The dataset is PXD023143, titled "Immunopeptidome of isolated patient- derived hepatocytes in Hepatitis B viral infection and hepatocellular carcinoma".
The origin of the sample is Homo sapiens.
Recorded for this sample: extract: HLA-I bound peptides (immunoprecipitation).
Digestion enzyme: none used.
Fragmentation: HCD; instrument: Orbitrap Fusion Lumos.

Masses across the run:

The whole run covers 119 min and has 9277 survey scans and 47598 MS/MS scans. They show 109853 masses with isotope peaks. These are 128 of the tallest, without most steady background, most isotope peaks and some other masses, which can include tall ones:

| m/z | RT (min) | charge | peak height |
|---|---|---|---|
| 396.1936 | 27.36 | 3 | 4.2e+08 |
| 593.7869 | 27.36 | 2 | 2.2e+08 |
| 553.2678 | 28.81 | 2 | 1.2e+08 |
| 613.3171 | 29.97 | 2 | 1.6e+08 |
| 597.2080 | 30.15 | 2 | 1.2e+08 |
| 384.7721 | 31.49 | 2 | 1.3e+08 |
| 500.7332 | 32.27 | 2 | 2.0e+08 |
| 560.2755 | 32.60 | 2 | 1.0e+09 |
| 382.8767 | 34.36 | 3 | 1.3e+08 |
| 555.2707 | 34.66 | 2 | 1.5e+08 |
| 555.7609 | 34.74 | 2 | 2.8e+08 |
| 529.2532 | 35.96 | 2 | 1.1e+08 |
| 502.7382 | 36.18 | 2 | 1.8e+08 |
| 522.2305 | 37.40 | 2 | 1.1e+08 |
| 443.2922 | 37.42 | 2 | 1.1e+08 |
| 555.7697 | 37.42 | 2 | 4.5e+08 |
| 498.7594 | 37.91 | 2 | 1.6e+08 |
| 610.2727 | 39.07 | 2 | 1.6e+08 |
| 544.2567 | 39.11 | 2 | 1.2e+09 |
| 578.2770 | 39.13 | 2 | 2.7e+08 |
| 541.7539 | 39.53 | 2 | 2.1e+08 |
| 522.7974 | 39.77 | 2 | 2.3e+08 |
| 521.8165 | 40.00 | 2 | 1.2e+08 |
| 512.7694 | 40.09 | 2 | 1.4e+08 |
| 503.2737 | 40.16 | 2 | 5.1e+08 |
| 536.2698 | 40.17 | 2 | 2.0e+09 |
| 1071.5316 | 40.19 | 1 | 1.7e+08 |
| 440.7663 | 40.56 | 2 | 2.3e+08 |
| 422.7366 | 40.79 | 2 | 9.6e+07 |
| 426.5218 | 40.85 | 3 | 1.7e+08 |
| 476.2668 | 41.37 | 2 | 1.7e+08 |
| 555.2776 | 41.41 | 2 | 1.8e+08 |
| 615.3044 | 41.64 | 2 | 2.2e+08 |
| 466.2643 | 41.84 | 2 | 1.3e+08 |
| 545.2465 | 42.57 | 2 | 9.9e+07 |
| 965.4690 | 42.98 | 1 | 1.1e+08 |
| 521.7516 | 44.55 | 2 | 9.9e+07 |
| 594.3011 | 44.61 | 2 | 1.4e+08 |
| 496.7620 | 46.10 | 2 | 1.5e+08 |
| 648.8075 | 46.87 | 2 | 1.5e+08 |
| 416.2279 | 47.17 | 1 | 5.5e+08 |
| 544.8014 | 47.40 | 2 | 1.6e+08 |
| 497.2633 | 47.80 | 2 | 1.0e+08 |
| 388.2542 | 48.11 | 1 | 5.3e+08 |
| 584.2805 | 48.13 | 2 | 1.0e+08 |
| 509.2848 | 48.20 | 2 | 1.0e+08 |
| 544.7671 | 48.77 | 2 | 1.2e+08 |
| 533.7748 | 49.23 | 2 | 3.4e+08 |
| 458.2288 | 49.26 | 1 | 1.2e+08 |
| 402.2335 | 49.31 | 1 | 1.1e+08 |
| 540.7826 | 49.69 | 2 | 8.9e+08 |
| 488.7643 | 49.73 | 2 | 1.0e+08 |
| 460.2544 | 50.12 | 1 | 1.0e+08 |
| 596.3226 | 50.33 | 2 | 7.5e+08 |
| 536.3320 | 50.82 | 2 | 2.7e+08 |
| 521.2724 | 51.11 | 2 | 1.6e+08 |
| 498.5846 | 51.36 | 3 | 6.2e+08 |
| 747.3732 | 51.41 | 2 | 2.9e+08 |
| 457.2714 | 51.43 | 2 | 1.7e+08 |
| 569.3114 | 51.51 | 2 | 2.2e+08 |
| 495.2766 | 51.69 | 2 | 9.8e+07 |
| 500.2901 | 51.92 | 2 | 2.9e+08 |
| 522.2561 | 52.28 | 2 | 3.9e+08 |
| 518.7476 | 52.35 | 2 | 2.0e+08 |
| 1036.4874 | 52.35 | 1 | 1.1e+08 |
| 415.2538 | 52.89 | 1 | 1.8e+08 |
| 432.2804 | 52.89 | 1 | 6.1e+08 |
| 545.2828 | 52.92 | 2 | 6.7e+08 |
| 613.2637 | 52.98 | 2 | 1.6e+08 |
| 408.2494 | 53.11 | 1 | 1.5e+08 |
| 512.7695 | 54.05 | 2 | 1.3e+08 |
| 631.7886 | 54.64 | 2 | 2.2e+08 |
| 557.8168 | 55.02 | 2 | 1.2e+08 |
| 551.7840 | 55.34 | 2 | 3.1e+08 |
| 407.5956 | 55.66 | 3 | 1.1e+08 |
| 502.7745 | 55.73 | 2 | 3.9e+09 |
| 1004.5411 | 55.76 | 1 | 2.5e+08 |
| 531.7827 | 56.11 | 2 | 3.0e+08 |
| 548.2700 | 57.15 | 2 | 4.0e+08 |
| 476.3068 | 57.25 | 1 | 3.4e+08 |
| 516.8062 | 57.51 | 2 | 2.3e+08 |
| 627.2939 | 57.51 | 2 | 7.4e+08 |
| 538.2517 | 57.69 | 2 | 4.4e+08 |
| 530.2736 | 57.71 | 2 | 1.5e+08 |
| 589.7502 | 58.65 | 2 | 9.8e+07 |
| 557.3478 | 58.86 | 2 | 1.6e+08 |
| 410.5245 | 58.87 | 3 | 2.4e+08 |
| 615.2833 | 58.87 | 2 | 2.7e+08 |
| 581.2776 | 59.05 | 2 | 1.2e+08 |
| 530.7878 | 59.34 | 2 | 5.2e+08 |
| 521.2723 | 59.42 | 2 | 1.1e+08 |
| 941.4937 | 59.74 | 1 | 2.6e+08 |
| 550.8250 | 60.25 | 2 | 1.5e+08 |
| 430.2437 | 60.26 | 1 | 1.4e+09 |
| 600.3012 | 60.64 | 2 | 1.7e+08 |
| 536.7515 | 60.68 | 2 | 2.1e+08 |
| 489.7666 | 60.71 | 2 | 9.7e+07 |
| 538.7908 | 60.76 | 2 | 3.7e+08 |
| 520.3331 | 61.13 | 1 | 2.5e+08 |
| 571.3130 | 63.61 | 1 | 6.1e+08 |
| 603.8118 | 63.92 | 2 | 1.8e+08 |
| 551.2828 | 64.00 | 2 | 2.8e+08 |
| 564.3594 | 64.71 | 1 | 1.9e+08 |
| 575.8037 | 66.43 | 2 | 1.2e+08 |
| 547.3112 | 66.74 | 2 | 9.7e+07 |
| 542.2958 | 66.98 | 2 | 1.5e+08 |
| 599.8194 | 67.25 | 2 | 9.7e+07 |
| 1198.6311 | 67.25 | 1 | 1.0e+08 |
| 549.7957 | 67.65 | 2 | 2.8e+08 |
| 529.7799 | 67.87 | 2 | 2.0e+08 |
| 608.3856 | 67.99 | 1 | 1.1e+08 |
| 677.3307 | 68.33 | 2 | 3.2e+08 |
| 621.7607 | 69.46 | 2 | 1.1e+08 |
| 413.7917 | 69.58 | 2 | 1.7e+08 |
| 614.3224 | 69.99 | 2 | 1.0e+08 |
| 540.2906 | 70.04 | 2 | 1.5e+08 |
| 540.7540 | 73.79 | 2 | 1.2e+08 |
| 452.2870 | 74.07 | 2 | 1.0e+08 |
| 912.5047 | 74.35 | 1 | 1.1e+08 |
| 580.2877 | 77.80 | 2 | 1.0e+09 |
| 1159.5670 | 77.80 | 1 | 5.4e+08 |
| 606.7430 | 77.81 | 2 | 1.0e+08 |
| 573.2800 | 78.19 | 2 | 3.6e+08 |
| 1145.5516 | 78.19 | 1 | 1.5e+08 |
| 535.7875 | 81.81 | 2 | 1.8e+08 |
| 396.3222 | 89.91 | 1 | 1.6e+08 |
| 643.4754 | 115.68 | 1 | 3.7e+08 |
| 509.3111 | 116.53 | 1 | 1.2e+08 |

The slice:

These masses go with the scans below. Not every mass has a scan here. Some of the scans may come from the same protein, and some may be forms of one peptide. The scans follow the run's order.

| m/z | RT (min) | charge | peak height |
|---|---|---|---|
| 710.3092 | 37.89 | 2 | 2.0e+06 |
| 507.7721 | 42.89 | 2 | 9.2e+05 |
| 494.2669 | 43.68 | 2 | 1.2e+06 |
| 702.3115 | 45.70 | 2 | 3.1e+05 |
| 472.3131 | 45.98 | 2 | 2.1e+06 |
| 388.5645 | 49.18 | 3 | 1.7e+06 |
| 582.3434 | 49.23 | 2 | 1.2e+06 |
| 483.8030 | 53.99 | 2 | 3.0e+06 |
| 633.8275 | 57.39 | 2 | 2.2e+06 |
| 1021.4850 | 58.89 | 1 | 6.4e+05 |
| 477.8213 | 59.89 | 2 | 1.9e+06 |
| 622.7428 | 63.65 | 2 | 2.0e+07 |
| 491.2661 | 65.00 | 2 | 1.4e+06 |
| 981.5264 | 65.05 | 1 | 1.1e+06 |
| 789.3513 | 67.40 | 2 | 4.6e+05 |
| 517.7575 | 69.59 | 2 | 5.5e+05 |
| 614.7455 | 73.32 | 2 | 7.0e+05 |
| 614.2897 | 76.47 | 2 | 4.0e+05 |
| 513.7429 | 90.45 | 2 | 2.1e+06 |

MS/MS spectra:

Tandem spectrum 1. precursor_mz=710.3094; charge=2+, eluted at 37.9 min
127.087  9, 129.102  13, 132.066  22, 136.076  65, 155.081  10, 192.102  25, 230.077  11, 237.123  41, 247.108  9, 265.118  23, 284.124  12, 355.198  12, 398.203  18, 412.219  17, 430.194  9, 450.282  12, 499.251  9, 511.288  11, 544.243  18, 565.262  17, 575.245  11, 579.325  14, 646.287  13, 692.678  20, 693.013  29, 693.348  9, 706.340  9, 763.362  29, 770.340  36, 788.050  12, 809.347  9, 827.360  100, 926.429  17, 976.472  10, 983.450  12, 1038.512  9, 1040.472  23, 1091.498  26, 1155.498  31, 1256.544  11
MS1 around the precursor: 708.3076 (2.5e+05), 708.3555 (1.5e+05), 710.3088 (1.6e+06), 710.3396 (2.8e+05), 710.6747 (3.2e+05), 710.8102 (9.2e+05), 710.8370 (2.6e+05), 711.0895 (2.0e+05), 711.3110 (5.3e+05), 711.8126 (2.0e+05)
Fragment ions: y4+ (544.243) | y6+ +PE (770.340) | y7+ +G (827.360) | y8+ +V (926.429) | y9+ +G (983.450) | y10+ +G (1040.472) | y11+ +D (1155.498) | y12+ +T (1256.544) | b2+ +YT (265.118) | b11+ (1091.498) | y6-CH4SO+ (706.340) | y7-CH4SO+ (763.362) | y7-H2O+ (809.347) | y10-CH4SO+ (976.472) | b2-H2O+ (247.108) | b6-H2O+ (575.245) | a2+ (237.123) | GP-CO internal (127.087) | GP internal (155.081) | DGG internal (230.077) | GPE internal (284.124) | PEK internal (355.198) | GPEK internal (412.219) | Imm-Y (136.076)
ID: YTDGGVGPEKSM[Oxidation]Y
Match confidence: high, 99%
Close rivals: -
Protein: Leukemia inhibitory factor receptor (LIFR, P42702)

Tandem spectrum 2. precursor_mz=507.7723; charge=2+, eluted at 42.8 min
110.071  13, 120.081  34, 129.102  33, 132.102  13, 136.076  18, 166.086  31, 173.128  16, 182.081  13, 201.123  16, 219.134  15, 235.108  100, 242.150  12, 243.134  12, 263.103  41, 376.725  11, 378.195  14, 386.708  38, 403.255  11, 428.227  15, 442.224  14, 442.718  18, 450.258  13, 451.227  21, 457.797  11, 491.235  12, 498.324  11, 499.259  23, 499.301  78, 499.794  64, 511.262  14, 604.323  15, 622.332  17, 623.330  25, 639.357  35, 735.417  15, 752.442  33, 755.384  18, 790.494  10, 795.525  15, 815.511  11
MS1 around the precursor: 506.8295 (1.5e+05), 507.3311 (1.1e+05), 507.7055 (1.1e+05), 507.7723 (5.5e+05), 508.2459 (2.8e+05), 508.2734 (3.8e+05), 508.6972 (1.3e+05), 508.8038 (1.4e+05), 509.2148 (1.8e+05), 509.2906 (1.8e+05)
Fragment ions: y1+ +L (132.102) | y4+ +HNQ (511.262) | y5+ +K (639.357) | y6+ +I (752.442) | y6++ (376.725) | y7++ +F (450.258) | b2+ +DF (263.103) | b6+ (755.384) | b6++ (378.195) | b7++ +Q (442.224) | y2-H2O+ (242.150) | y2-NH3+ (243.134) | y5-NH3+ (622.332) | y6-NH3+ (735.417) | b5-H2O+ (623.330) | a2+ (235.108) | p-NH3++ (499.259) | Imm-H (110.071) | Imm-F (120.081)
ID: DFIKHNQL
Match confidence: high, 99%
Close rivals: -
Protein: Protein disulfide-isomerase (P4HB, P07237)

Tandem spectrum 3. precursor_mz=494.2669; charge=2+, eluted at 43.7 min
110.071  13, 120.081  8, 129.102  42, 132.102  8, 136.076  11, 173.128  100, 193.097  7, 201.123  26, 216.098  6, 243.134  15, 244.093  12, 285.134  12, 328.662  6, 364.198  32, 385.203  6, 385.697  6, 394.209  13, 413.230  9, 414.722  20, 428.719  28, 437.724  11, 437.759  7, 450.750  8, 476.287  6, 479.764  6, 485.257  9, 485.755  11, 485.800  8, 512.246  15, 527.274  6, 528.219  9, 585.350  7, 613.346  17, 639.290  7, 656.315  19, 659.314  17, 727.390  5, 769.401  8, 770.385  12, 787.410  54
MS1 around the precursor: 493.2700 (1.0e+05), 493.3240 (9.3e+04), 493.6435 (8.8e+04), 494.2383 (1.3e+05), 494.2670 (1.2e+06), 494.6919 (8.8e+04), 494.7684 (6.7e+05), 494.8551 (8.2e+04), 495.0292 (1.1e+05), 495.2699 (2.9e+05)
Fragment ions: y1+ +L (132.102) | y4+ +HNE (512.246) | y5+ +F (659.314) | y6+ +K (787.410) | y6++ (394.209) | y7++ +L (450.750) | b2+ +SL (201.123) | b4+ +KF (476.287) | b5+ +H (613.346) | b6+ +N (727.390) | b6++ (364.198) | b7++ +E (428.719) | y2-H2O+ (243.134) | y6-H2O+ (769.401) | y6-NH3+ (770.385) | y6-H2O++ (385.203) | y6-NH3++ (385.697) | a2+ (173.128) | a5+ (585.350) | p-H2O++ (485.257) | p-NH3++ (485.755) | NE-CO internal (216.098) | NE internal (244.093) | FH internal (285.134) | KFH internal (413.230) | KFHN internal (527.274) | FHNE internal (528.219) | Imm-H (110.071) | Imm-F (120.081)
ID: SLKFHNEL
Match confidence: high, 99%
Close rivals: -
Protein: Importin-8 (IPO8, O15397)

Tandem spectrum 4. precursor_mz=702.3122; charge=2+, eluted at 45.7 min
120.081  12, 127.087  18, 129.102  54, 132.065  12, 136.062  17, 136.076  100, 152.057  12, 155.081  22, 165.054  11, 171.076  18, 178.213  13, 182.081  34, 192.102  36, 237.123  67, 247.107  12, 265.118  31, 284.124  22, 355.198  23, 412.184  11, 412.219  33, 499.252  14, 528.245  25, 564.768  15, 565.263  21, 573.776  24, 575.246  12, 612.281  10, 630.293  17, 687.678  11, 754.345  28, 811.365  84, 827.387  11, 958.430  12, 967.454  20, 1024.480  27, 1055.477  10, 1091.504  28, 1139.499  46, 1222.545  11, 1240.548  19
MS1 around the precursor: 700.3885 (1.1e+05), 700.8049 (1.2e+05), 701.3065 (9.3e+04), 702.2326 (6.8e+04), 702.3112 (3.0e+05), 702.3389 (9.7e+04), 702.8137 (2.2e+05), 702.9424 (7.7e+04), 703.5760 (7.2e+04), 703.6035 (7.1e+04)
Against scan 1, the neutral mass is about 15.99 Da lighter. The peaks in common include that scan's b2+ and b11+. Shifted by that mass: scan 1's y4+ to 528.245, y6+ to 754.345, y7+ to 811.365, y9+ to 967.454, y10+ to 1024.480.
Fragment ions: y1+ +Y (182.081) | y4+ +KSM (528.245) | y6+ +PE (754.345) | y7+ +G (811.365) | y9+ +GV (967.454) | y10+ +G (1024.480) | y11+ +D (1139.499) | y12+ +T (1240.548) | b2+ +YT (265.118) | b11+ (1091.504) | b12+ +M (1222.545) | b2-H2O+ (247.107) | b6-H2O+ (575.246) | a2+ (237.123) | GP-CO internal (127.087) | GP internal (155.081) | GPE internal (284.124) | PEK internal (355.198) | GPEK internal (412.219) | Imm-Y (136.076)
ID: YTDGGVGPEKSMY
Match confidence: high, 99%
Close rivals: -
Protein: Leukemia inhibitory factor receptor (LIFR, P42702)

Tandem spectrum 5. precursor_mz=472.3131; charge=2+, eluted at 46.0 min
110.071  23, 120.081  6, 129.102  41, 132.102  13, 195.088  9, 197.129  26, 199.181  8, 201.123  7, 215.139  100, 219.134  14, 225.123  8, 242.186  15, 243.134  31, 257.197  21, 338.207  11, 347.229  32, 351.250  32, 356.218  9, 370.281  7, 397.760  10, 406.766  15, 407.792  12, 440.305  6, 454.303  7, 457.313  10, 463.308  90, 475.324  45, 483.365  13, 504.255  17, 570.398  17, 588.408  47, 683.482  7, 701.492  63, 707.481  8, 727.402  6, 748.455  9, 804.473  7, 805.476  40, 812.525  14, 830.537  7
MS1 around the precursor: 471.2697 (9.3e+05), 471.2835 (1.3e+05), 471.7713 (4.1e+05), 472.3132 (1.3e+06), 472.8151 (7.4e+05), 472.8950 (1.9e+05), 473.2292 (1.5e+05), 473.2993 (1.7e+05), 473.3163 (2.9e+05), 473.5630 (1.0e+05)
Fragment ions: y1+ +L (132.102) | y2+ +S (219.134) | y3+ +K (347.229) | y4+ +K (475.324) | y5+ +L (588.408) | y6+ +L (701.492) | y6++ (351.250) | y7++ +I (407.792) | b2+ +EI (243.134) | b3+ +L (356.218) | b7+ (812.525) | b7++ (406.766) | y2-H2O+ (201.123) | y4-H2O+ (457.313) | y5-H2O+ (570.398) | y6-H2O+ (683.482) | b2-H2O+ (225.123) | b3-H2O+ (338.207) | b6-H2O+ (707.481) | b7-H2O++ (397.760) | a2+ (215.139) | p-H2O++ (463.308) | LK internal (242.186) | KK internal (257.197) | LKK internal (370.281) | LLKK internal (483.365)
ID: EILLKKSL
Match confidence: high, 99%
Close rivals: -
Protein: Importin-8 (IPO8, O15397)

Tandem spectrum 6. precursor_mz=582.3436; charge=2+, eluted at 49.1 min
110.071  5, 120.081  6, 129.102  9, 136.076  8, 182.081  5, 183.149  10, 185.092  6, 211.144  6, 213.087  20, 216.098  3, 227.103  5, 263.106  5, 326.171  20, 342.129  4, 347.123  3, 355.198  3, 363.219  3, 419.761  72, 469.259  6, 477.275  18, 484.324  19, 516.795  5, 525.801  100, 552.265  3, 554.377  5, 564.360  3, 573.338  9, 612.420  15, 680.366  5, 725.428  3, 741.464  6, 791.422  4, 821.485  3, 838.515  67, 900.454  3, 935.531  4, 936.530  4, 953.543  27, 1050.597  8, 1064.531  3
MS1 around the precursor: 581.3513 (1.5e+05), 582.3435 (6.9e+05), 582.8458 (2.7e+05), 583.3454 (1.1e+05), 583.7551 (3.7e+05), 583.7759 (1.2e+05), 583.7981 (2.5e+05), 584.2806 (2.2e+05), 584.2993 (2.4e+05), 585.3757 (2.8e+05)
Fragment ions: y4+ (484.324) | y5+ +K (612.420) | y6+ +E (741.464) | y7+ +P (838.515) | y7++ (419.761) | y8+ +D (953.543) | y8++ (477.275) | y9+ +P (1050.597) | y9++ (525.801) | b2+ +LP (211.144) | b3+ +D (326.171) | b5+ +PE (552.265) | b6+ +K (680.366) | b9++ +PVR (516.795) | y7-NH3+ (821.485) | y8-H2O+ (935.531) | a2+ (183.149) | p-H2O++ (573.338) | PD-CO internal (185.092) | PD internal (213.087) | PE internal (227.103) | DPE internal (342.129) | PEK internal (355.198) | y8-H2O+ iso1 (936.530)
ID: LPDPEKPVRL
Match confidence: high, 99%
Close rivals: -
Protein: Structural maintenance of chromosomes flexible hinge domain-containing protein 1 (SMCHD1, A6NHR9)

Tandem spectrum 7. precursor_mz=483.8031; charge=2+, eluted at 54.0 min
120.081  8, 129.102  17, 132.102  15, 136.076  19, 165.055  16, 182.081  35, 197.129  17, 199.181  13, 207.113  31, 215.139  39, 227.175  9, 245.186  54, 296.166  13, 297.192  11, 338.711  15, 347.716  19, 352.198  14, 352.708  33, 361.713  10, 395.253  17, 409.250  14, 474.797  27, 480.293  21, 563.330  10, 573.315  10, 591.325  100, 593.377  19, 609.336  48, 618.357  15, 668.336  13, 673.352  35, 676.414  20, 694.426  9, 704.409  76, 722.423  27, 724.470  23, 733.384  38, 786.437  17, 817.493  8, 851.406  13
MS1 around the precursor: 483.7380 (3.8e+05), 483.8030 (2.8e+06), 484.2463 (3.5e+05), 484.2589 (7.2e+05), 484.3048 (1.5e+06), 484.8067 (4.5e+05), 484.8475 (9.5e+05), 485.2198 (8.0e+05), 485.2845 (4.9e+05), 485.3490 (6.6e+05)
Fragment ions: y1+ +L (132.102) | y2+ +L (245.186) | y6+ (724.470) | b5+ (609.336) | b6+ +I (722.423) | b6++ (361.713) | y2-H2O+ (227.175) | b5-H2O+ (591.325) | b5-H2O++ (296.166) | b6-H2O+ (704.409) | b6-H2O++ (352.708) | b7-H2O+ (817.493) | b7-H2O++ (409.250) | a2+ (215.139) | a6+ (694.426) | p-H2O++ (474.797) | THI internal (352.198) | IKTH internal (480.293)
ID: EIKTHILL
Match confidence: fairly high, 85%
Close rivals: -
Protein: Protein disulfide-isomerase (P4HB, P07237)

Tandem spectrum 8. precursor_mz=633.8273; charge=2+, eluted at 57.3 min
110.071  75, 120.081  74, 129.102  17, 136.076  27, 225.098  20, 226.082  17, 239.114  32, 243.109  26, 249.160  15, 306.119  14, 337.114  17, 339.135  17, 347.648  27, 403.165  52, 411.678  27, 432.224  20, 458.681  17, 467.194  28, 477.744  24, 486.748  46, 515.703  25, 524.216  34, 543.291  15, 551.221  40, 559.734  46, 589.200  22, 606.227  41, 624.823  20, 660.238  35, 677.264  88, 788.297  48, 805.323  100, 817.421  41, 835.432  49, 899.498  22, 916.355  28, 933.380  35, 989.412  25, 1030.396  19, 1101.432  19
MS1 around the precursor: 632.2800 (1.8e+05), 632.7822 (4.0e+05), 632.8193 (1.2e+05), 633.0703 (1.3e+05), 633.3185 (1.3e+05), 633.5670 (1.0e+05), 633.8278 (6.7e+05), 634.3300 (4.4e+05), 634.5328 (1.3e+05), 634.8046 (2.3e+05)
Fragment ions: y3+ +HLY (432.224) | y8+ (899.498) | b2+ +HT (239.114) | b8+ (835.432) | b9++ +H (486.748) | b10++ +L (543.291) | b8-H2O+ (817.421) | b9-H2O++ (477.744) | p-H2O++ (624.823) | Imm-H (110.071) | Imm-Y (136.076)
ID: HTEPAVSLHLY
Match confidence: high, 99%
Close rivals: -
Protein: Cysteine dioxygenase type 1 (CDO1, Q16878)

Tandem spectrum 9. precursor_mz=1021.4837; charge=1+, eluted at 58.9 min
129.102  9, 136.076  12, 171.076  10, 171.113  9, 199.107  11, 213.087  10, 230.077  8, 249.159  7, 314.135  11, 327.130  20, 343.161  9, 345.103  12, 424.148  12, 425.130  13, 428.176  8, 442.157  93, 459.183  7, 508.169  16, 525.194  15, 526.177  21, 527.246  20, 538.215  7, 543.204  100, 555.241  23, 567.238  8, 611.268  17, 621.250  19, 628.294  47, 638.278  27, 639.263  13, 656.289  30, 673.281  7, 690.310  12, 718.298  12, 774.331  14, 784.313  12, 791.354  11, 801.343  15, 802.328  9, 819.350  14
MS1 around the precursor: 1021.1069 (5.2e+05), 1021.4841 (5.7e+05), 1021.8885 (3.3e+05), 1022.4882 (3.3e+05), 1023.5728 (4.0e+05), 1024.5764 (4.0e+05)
Fragment ions: b2+ +TP (199.107) | b3+ +D (314.135) | b4+ +N (428.176) | b5+ +D (543.204) | b6+ +I (656.289) | b7+ +Y (819.350) | b5-H2O+ (525.194) | b5-NH3+ (526.177) | b6-H2O+ (638.278) | b6-NH3+ (639.263) | b7-H2O+ (801.343) | b7-NH3+ (802.328) | a2+ (171.113) | a6+ (628.294) | a7+ (791.354) | PD internal (213.087) | DN internal (230.077) | PDN internal (327.130) | NDI internal (343.161) | DND internal (345.103) | PDND internal (442.157) | PDNDI internal (555.241) | Imm-Y (136.076)
ID: TPDNDIYIA
Match confidence: high, 98%
Close rivals: -
Protein: Kelch repeat and BTB domain-containing protein 2 (KBTBD2, Q8IY47)

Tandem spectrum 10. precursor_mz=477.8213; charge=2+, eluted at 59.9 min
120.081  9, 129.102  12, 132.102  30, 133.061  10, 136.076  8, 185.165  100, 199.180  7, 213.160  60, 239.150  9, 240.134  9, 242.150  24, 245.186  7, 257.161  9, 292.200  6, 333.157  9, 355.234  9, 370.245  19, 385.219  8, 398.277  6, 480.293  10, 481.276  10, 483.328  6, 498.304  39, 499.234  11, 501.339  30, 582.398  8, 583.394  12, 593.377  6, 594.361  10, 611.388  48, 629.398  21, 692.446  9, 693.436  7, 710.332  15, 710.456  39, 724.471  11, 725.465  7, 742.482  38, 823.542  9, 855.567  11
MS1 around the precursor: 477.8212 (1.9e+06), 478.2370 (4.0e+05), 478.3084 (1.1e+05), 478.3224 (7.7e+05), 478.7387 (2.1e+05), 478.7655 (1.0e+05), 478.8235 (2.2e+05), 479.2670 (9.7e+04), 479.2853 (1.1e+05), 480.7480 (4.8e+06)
Fragment ions: y1+ +L (132.102) | y2+ +I (245.186) | y4+ +KQ (501.339) | y5+ +Q (629.398) | y6+ +L (742.482) | y7+ +L (855.567) | b2+ +VL (213.160) | b5+ +LQK (582.398) | b6+ +Q (710.456) | b7+ +I (823.542) | y3-H2O+ (355.234) | y4-H2O+ (483.328) | b6-H2O+ (692.446) | b6-NH3+ (693.436) | a2+ (185.165) | LQ internal (242.150) | QK internal (257.161) | LQK internal (370.245) | QKQ internal (385.219) | LQKQ internal (498.304)
ID: VLLQKQIL
Match confidence: high, 99%
Close rivals: -
Protein: Importin-8 (IPO8, O15397)

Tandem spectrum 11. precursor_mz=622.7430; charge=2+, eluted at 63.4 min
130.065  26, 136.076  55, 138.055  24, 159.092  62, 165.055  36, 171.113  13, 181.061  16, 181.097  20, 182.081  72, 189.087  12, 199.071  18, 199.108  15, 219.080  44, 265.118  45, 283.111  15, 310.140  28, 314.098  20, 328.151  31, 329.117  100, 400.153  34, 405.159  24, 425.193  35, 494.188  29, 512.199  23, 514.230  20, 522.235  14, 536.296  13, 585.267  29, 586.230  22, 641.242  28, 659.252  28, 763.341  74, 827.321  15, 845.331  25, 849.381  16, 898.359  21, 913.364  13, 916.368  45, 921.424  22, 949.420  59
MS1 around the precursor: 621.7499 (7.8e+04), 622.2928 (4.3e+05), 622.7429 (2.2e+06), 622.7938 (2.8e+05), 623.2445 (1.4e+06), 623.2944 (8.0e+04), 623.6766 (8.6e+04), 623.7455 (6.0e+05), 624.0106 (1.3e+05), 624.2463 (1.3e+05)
Fragment ions: y1+ +Y (182.081) | y2+ +M[Oxidation] (329.117) | y3+ +A (400.153) | y4+ +W (586.230) | b6+ (659.252) | b7+ +W (845.331) | b8+ +A (916.368) | y2-CH4SO+ (265.118) | y4-CH4SO+ (522.235) | y7-CH4SO+ (849.381) | b2-H2O+ (199.071) | b3-H2O+ (314.098) | b5-H2O+ (512.199) | b6-H2O+ (641.242) | b7-H2O+ (827.321) | b8-H2O+ (898.359) | a2+ (189.087) | PT-CO internal (171.113) | PT-H2O internal (181.097) | PT internal (199.108) | AM[Oxidation] internal (219.080) | PTE-H2O internal (310.140) | PTE internal (328.151) | WAM[Oxidation] internal (405.159) | PTEW internal (514.230) | PTEWA internal (585.267) | Imm-Y (136.076) | Imm-W (159.092)
ID: ESDPTEWAM[Oxidation]Y
Match confidence: high, 99%
Close rivals: -
Protein: Cysteine dioxygenase type 1 (CDO1, Q16878)

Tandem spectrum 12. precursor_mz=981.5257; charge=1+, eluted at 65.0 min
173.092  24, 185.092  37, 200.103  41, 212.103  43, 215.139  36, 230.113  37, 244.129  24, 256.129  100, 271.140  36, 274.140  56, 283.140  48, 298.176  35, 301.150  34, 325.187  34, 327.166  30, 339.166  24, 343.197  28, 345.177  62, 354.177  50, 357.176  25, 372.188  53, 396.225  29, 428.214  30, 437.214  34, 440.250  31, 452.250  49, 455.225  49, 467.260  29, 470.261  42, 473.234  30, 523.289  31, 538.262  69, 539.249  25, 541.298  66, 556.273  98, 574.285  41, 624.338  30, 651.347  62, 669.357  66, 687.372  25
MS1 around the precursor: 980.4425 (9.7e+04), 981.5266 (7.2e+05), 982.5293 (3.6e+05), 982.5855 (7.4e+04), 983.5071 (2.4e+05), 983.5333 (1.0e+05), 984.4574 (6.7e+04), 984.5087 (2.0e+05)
Fragment ions: b3+ +TTA (274.140) | b4+ +A (345.177) | b5+ +Q (473.234) | b6+ +T (574.285) | b7+ +L (687.372) | b4-H2O+ (327.166) | b5-H2O+ (455.225) | b6-H2O+ (556.273) | b7-H2O+ (669.357) | TAA internal (244.129) | AAQ internal (271.140) | AQT-H2O internal (283.140) | AQT internal (301.150) | QTL-H2O internal (325.187) | QTL internal (343.197) | TAAQ internal (372.188)
ID: TTAAQTLLY
Match confidence: high, 99%
Close rivals: -
Protein: Importin-8 (IPO8, O15397)

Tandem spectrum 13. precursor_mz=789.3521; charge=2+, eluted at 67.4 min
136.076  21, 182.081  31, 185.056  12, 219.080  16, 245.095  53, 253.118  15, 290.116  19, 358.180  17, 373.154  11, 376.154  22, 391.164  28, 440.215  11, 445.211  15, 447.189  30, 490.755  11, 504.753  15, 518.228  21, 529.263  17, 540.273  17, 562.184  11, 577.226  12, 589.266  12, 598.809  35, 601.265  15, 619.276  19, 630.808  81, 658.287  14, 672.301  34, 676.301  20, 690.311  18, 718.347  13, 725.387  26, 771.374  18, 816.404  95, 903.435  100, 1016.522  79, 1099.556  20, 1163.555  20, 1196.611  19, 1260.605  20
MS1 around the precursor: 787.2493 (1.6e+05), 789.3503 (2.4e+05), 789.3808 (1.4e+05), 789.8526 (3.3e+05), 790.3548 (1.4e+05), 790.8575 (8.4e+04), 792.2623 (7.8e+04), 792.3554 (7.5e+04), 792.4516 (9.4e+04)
Fragment ions: y1+ +Y (182.081) | y2+ +A (253.118) | y6+ (816.404) | y7+ +S (903.435) | y8+ +L (1016.522) | y9+ +M[Oxidation] (1163.555) | y10+ +P (1260.605) | y10++ (630.808) | b5+ (562.184) | y9-CH4SO+ (1099.556) | y10-CH4SO+ (1196.611) | y10-CH4SO++ (598.809) | b2-H2O+ (185.056) | PM[Oxidation] internal (245.095) | PM[Oxidation]L internal (358.180) | PM[Oxidation]LS internal (445.211) | Imm-Y (136.076)
ID: DSDPM[Oxidation]LSPRFYAY
Match confidence: high, 99%
Close rivals: -
Protein: Protein FAM13A (FAM13A, O94988)

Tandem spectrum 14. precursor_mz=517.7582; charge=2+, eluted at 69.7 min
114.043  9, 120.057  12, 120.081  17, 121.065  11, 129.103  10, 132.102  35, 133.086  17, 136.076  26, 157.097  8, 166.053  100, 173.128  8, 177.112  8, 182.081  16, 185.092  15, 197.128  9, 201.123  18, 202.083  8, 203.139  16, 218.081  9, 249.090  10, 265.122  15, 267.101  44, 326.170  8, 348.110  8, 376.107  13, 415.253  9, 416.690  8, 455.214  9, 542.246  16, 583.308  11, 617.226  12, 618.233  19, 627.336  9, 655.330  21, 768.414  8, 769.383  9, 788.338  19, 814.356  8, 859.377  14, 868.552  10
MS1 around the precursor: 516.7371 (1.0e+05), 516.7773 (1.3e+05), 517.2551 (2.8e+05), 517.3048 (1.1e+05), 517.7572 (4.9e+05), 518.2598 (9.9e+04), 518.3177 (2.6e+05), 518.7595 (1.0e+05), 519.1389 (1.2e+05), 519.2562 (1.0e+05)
Fragment ions: y1+ +M[Oxidation] (166.053) | y2+ +T (267.101) | b2+ +SP (185.092) | b5+ +VEE (542.246) | b6+ +L (655.330) | b7+ +L (768.414) | y2-H2O+ (249.090) | a2+ (157.097) | a6+ (627.336) | PVE internal (326.170) | PVEE internal (455.214)
ID: SPVEELLTM[Oxidation]
Match confidence: high, 99%
Close rivals: -
Protein: Tax1-binding protein 1 (TAX1BP1, Q86VP1)

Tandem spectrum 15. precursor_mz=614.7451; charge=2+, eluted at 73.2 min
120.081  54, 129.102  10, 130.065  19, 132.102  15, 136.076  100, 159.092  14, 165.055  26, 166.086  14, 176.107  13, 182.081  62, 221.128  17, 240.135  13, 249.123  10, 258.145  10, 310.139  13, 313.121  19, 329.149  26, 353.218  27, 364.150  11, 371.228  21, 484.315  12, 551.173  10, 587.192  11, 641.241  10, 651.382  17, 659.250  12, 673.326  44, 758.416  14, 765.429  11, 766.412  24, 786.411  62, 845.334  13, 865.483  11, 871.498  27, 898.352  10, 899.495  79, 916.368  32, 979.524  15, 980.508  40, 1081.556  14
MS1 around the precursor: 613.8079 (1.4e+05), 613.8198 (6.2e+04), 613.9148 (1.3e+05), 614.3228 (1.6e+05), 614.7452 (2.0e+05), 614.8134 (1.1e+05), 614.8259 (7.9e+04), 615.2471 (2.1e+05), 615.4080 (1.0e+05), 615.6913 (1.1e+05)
Against scan 11, this peptide measures about 16.00 Da lighter. The peaks in common include that scan's b6+, b7+, b8+ and y1+. Moved by the same mass: scan 11's y2+ to 313.121.
Fragment ions: y1+ +Y (182.081) | y2+ +M (313.121) | b6+ (659.250) | b7+ +W (845.334) | b8+ +A (916.368) | b6-H2O+ (641.241) | b8-H2O+ (898.352) | Imm-Y (136.076) | Imm-W (159.092)
ID: ESDPTEWAMY
Match confidence: fairly high, 90%
Close rivals: -
Protein: Cysteine dioxygenase type 1 (CDO1, Q16878)

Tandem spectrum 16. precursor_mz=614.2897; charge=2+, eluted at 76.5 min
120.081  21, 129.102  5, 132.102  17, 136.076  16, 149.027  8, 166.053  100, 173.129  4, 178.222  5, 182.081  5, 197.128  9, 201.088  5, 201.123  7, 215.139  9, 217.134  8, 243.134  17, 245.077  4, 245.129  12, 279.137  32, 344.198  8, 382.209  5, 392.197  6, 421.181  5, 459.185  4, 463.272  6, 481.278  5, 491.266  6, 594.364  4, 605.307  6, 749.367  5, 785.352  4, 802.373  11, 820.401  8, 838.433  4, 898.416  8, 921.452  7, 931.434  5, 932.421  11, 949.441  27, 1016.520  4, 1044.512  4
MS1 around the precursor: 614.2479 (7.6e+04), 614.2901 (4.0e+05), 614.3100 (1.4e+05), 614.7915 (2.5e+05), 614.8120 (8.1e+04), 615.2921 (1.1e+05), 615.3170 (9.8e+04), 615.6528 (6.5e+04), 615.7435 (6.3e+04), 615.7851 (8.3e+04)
Fragment ions: y1+ +M[Oxidation] (166.053) | y2+ +I (279.137) | b2+ +FP (245.129) | b3+ +F (392.197) | b4+ +V (491.266) | b5+ +N (605.307) | b7+ +GS (749.367) | b8+ +A (820.401) | b9+ +E (949.441) | y2-CH4SO+ (215.139) | b9-H2O+ (931.434) | b9-NH3+ (932.421) | b10-H2O+ (1044.512) | a2+ (217.134) | a4+ (463.272) | a9+ (921.452) | AE internal (201.088) | EI internal (243.134) | PFV internal (344.198) | Imm-F (120.081)
ID: FPFVNGSAEIM[Oxidation]
Match confidence: high, 99%
Close rivals: -
Protein: Structural maintenance of chromosomes flexible hinge domain-containing protein 1 (SMCHD1, A6NHR9)

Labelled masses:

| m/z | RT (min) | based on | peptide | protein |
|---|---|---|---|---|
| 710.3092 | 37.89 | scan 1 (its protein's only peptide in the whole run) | YTDGGVGPEKSM[Oxidation]Y | LIFR (rests on one peptide) |
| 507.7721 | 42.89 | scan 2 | DFIKHNQL | P4HB |
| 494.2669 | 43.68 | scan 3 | SLKFHNEL | IPO8 |
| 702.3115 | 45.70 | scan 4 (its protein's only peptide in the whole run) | YTDGGVGPEKSMY | LIFR (rests on one peptide) |
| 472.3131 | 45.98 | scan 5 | EILLKKSL | IPO8 |
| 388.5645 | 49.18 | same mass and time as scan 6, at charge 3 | LPDPEKPVRL | SMCHD1 |
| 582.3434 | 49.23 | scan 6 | LPDPEKPVRL | SMCHD1 |
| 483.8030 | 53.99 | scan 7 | EIKTHILL | P4HB |
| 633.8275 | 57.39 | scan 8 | HTEPAVSLHLY | CDO1 |
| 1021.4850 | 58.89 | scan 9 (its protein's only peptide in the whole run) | TPDNDIYIA | KBTBD2 (rests on one peptide) |
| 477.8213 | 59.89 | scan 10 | VLLQKQIL | IPO8 |
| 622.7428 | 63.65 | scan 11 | ESDPTEWAM[Oxidation]Y | CDO1 |
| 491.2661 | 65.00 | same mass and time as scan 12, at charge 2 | TTAAQTLLY | IPO8 |
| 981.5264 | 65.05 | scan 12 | TTAAQTLLY | IPO8 |
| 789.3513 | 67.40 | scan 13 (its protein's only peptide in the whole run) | DSDPM[Oxidation]LSPRFYAY | FAM13A (rests on one peptide) |
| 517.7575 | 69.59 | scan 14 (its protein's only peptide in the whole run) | SPVEELLTM[Oxidation] | TAX1BP1 (rests on one peptide) |
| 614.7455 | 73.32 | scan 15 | ESDPTEWAMY | CDO1 |
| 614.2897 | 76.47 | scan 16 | FPFVNGSAEIM[Oxidation] | SMCHD1 |
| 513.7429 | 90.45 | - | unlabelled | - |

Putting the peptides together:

- Scans 2 and 7: 2 peptides of Protein disulfide-isomerase (P4HB, P07237). These scans cover residues 227-234 and 252-259 of its 508 residues.
- Scans 3, 5, 10 and 12: 4 peptides of Importin-8 (IPO8, O15397). These scans cover residues 198-205, 391-399, 442-449 and 486-493 of its 1037 residues.
- Scans 6 and 16: 2 peptides of Structural maintenance of chromosomes flexible hinge domain-containing protein 1 (SMCHD1, A6NHR9). These scans cover residues 1362-1371 and 1563-1573 of its 2005 residues.
- Scans 8, 11 and 15: 2 peptides of Cysteine dioxygenase type 1 (CDO1, Q16878). These scans cover residues 41-50 and 147-157 of its 200 residues.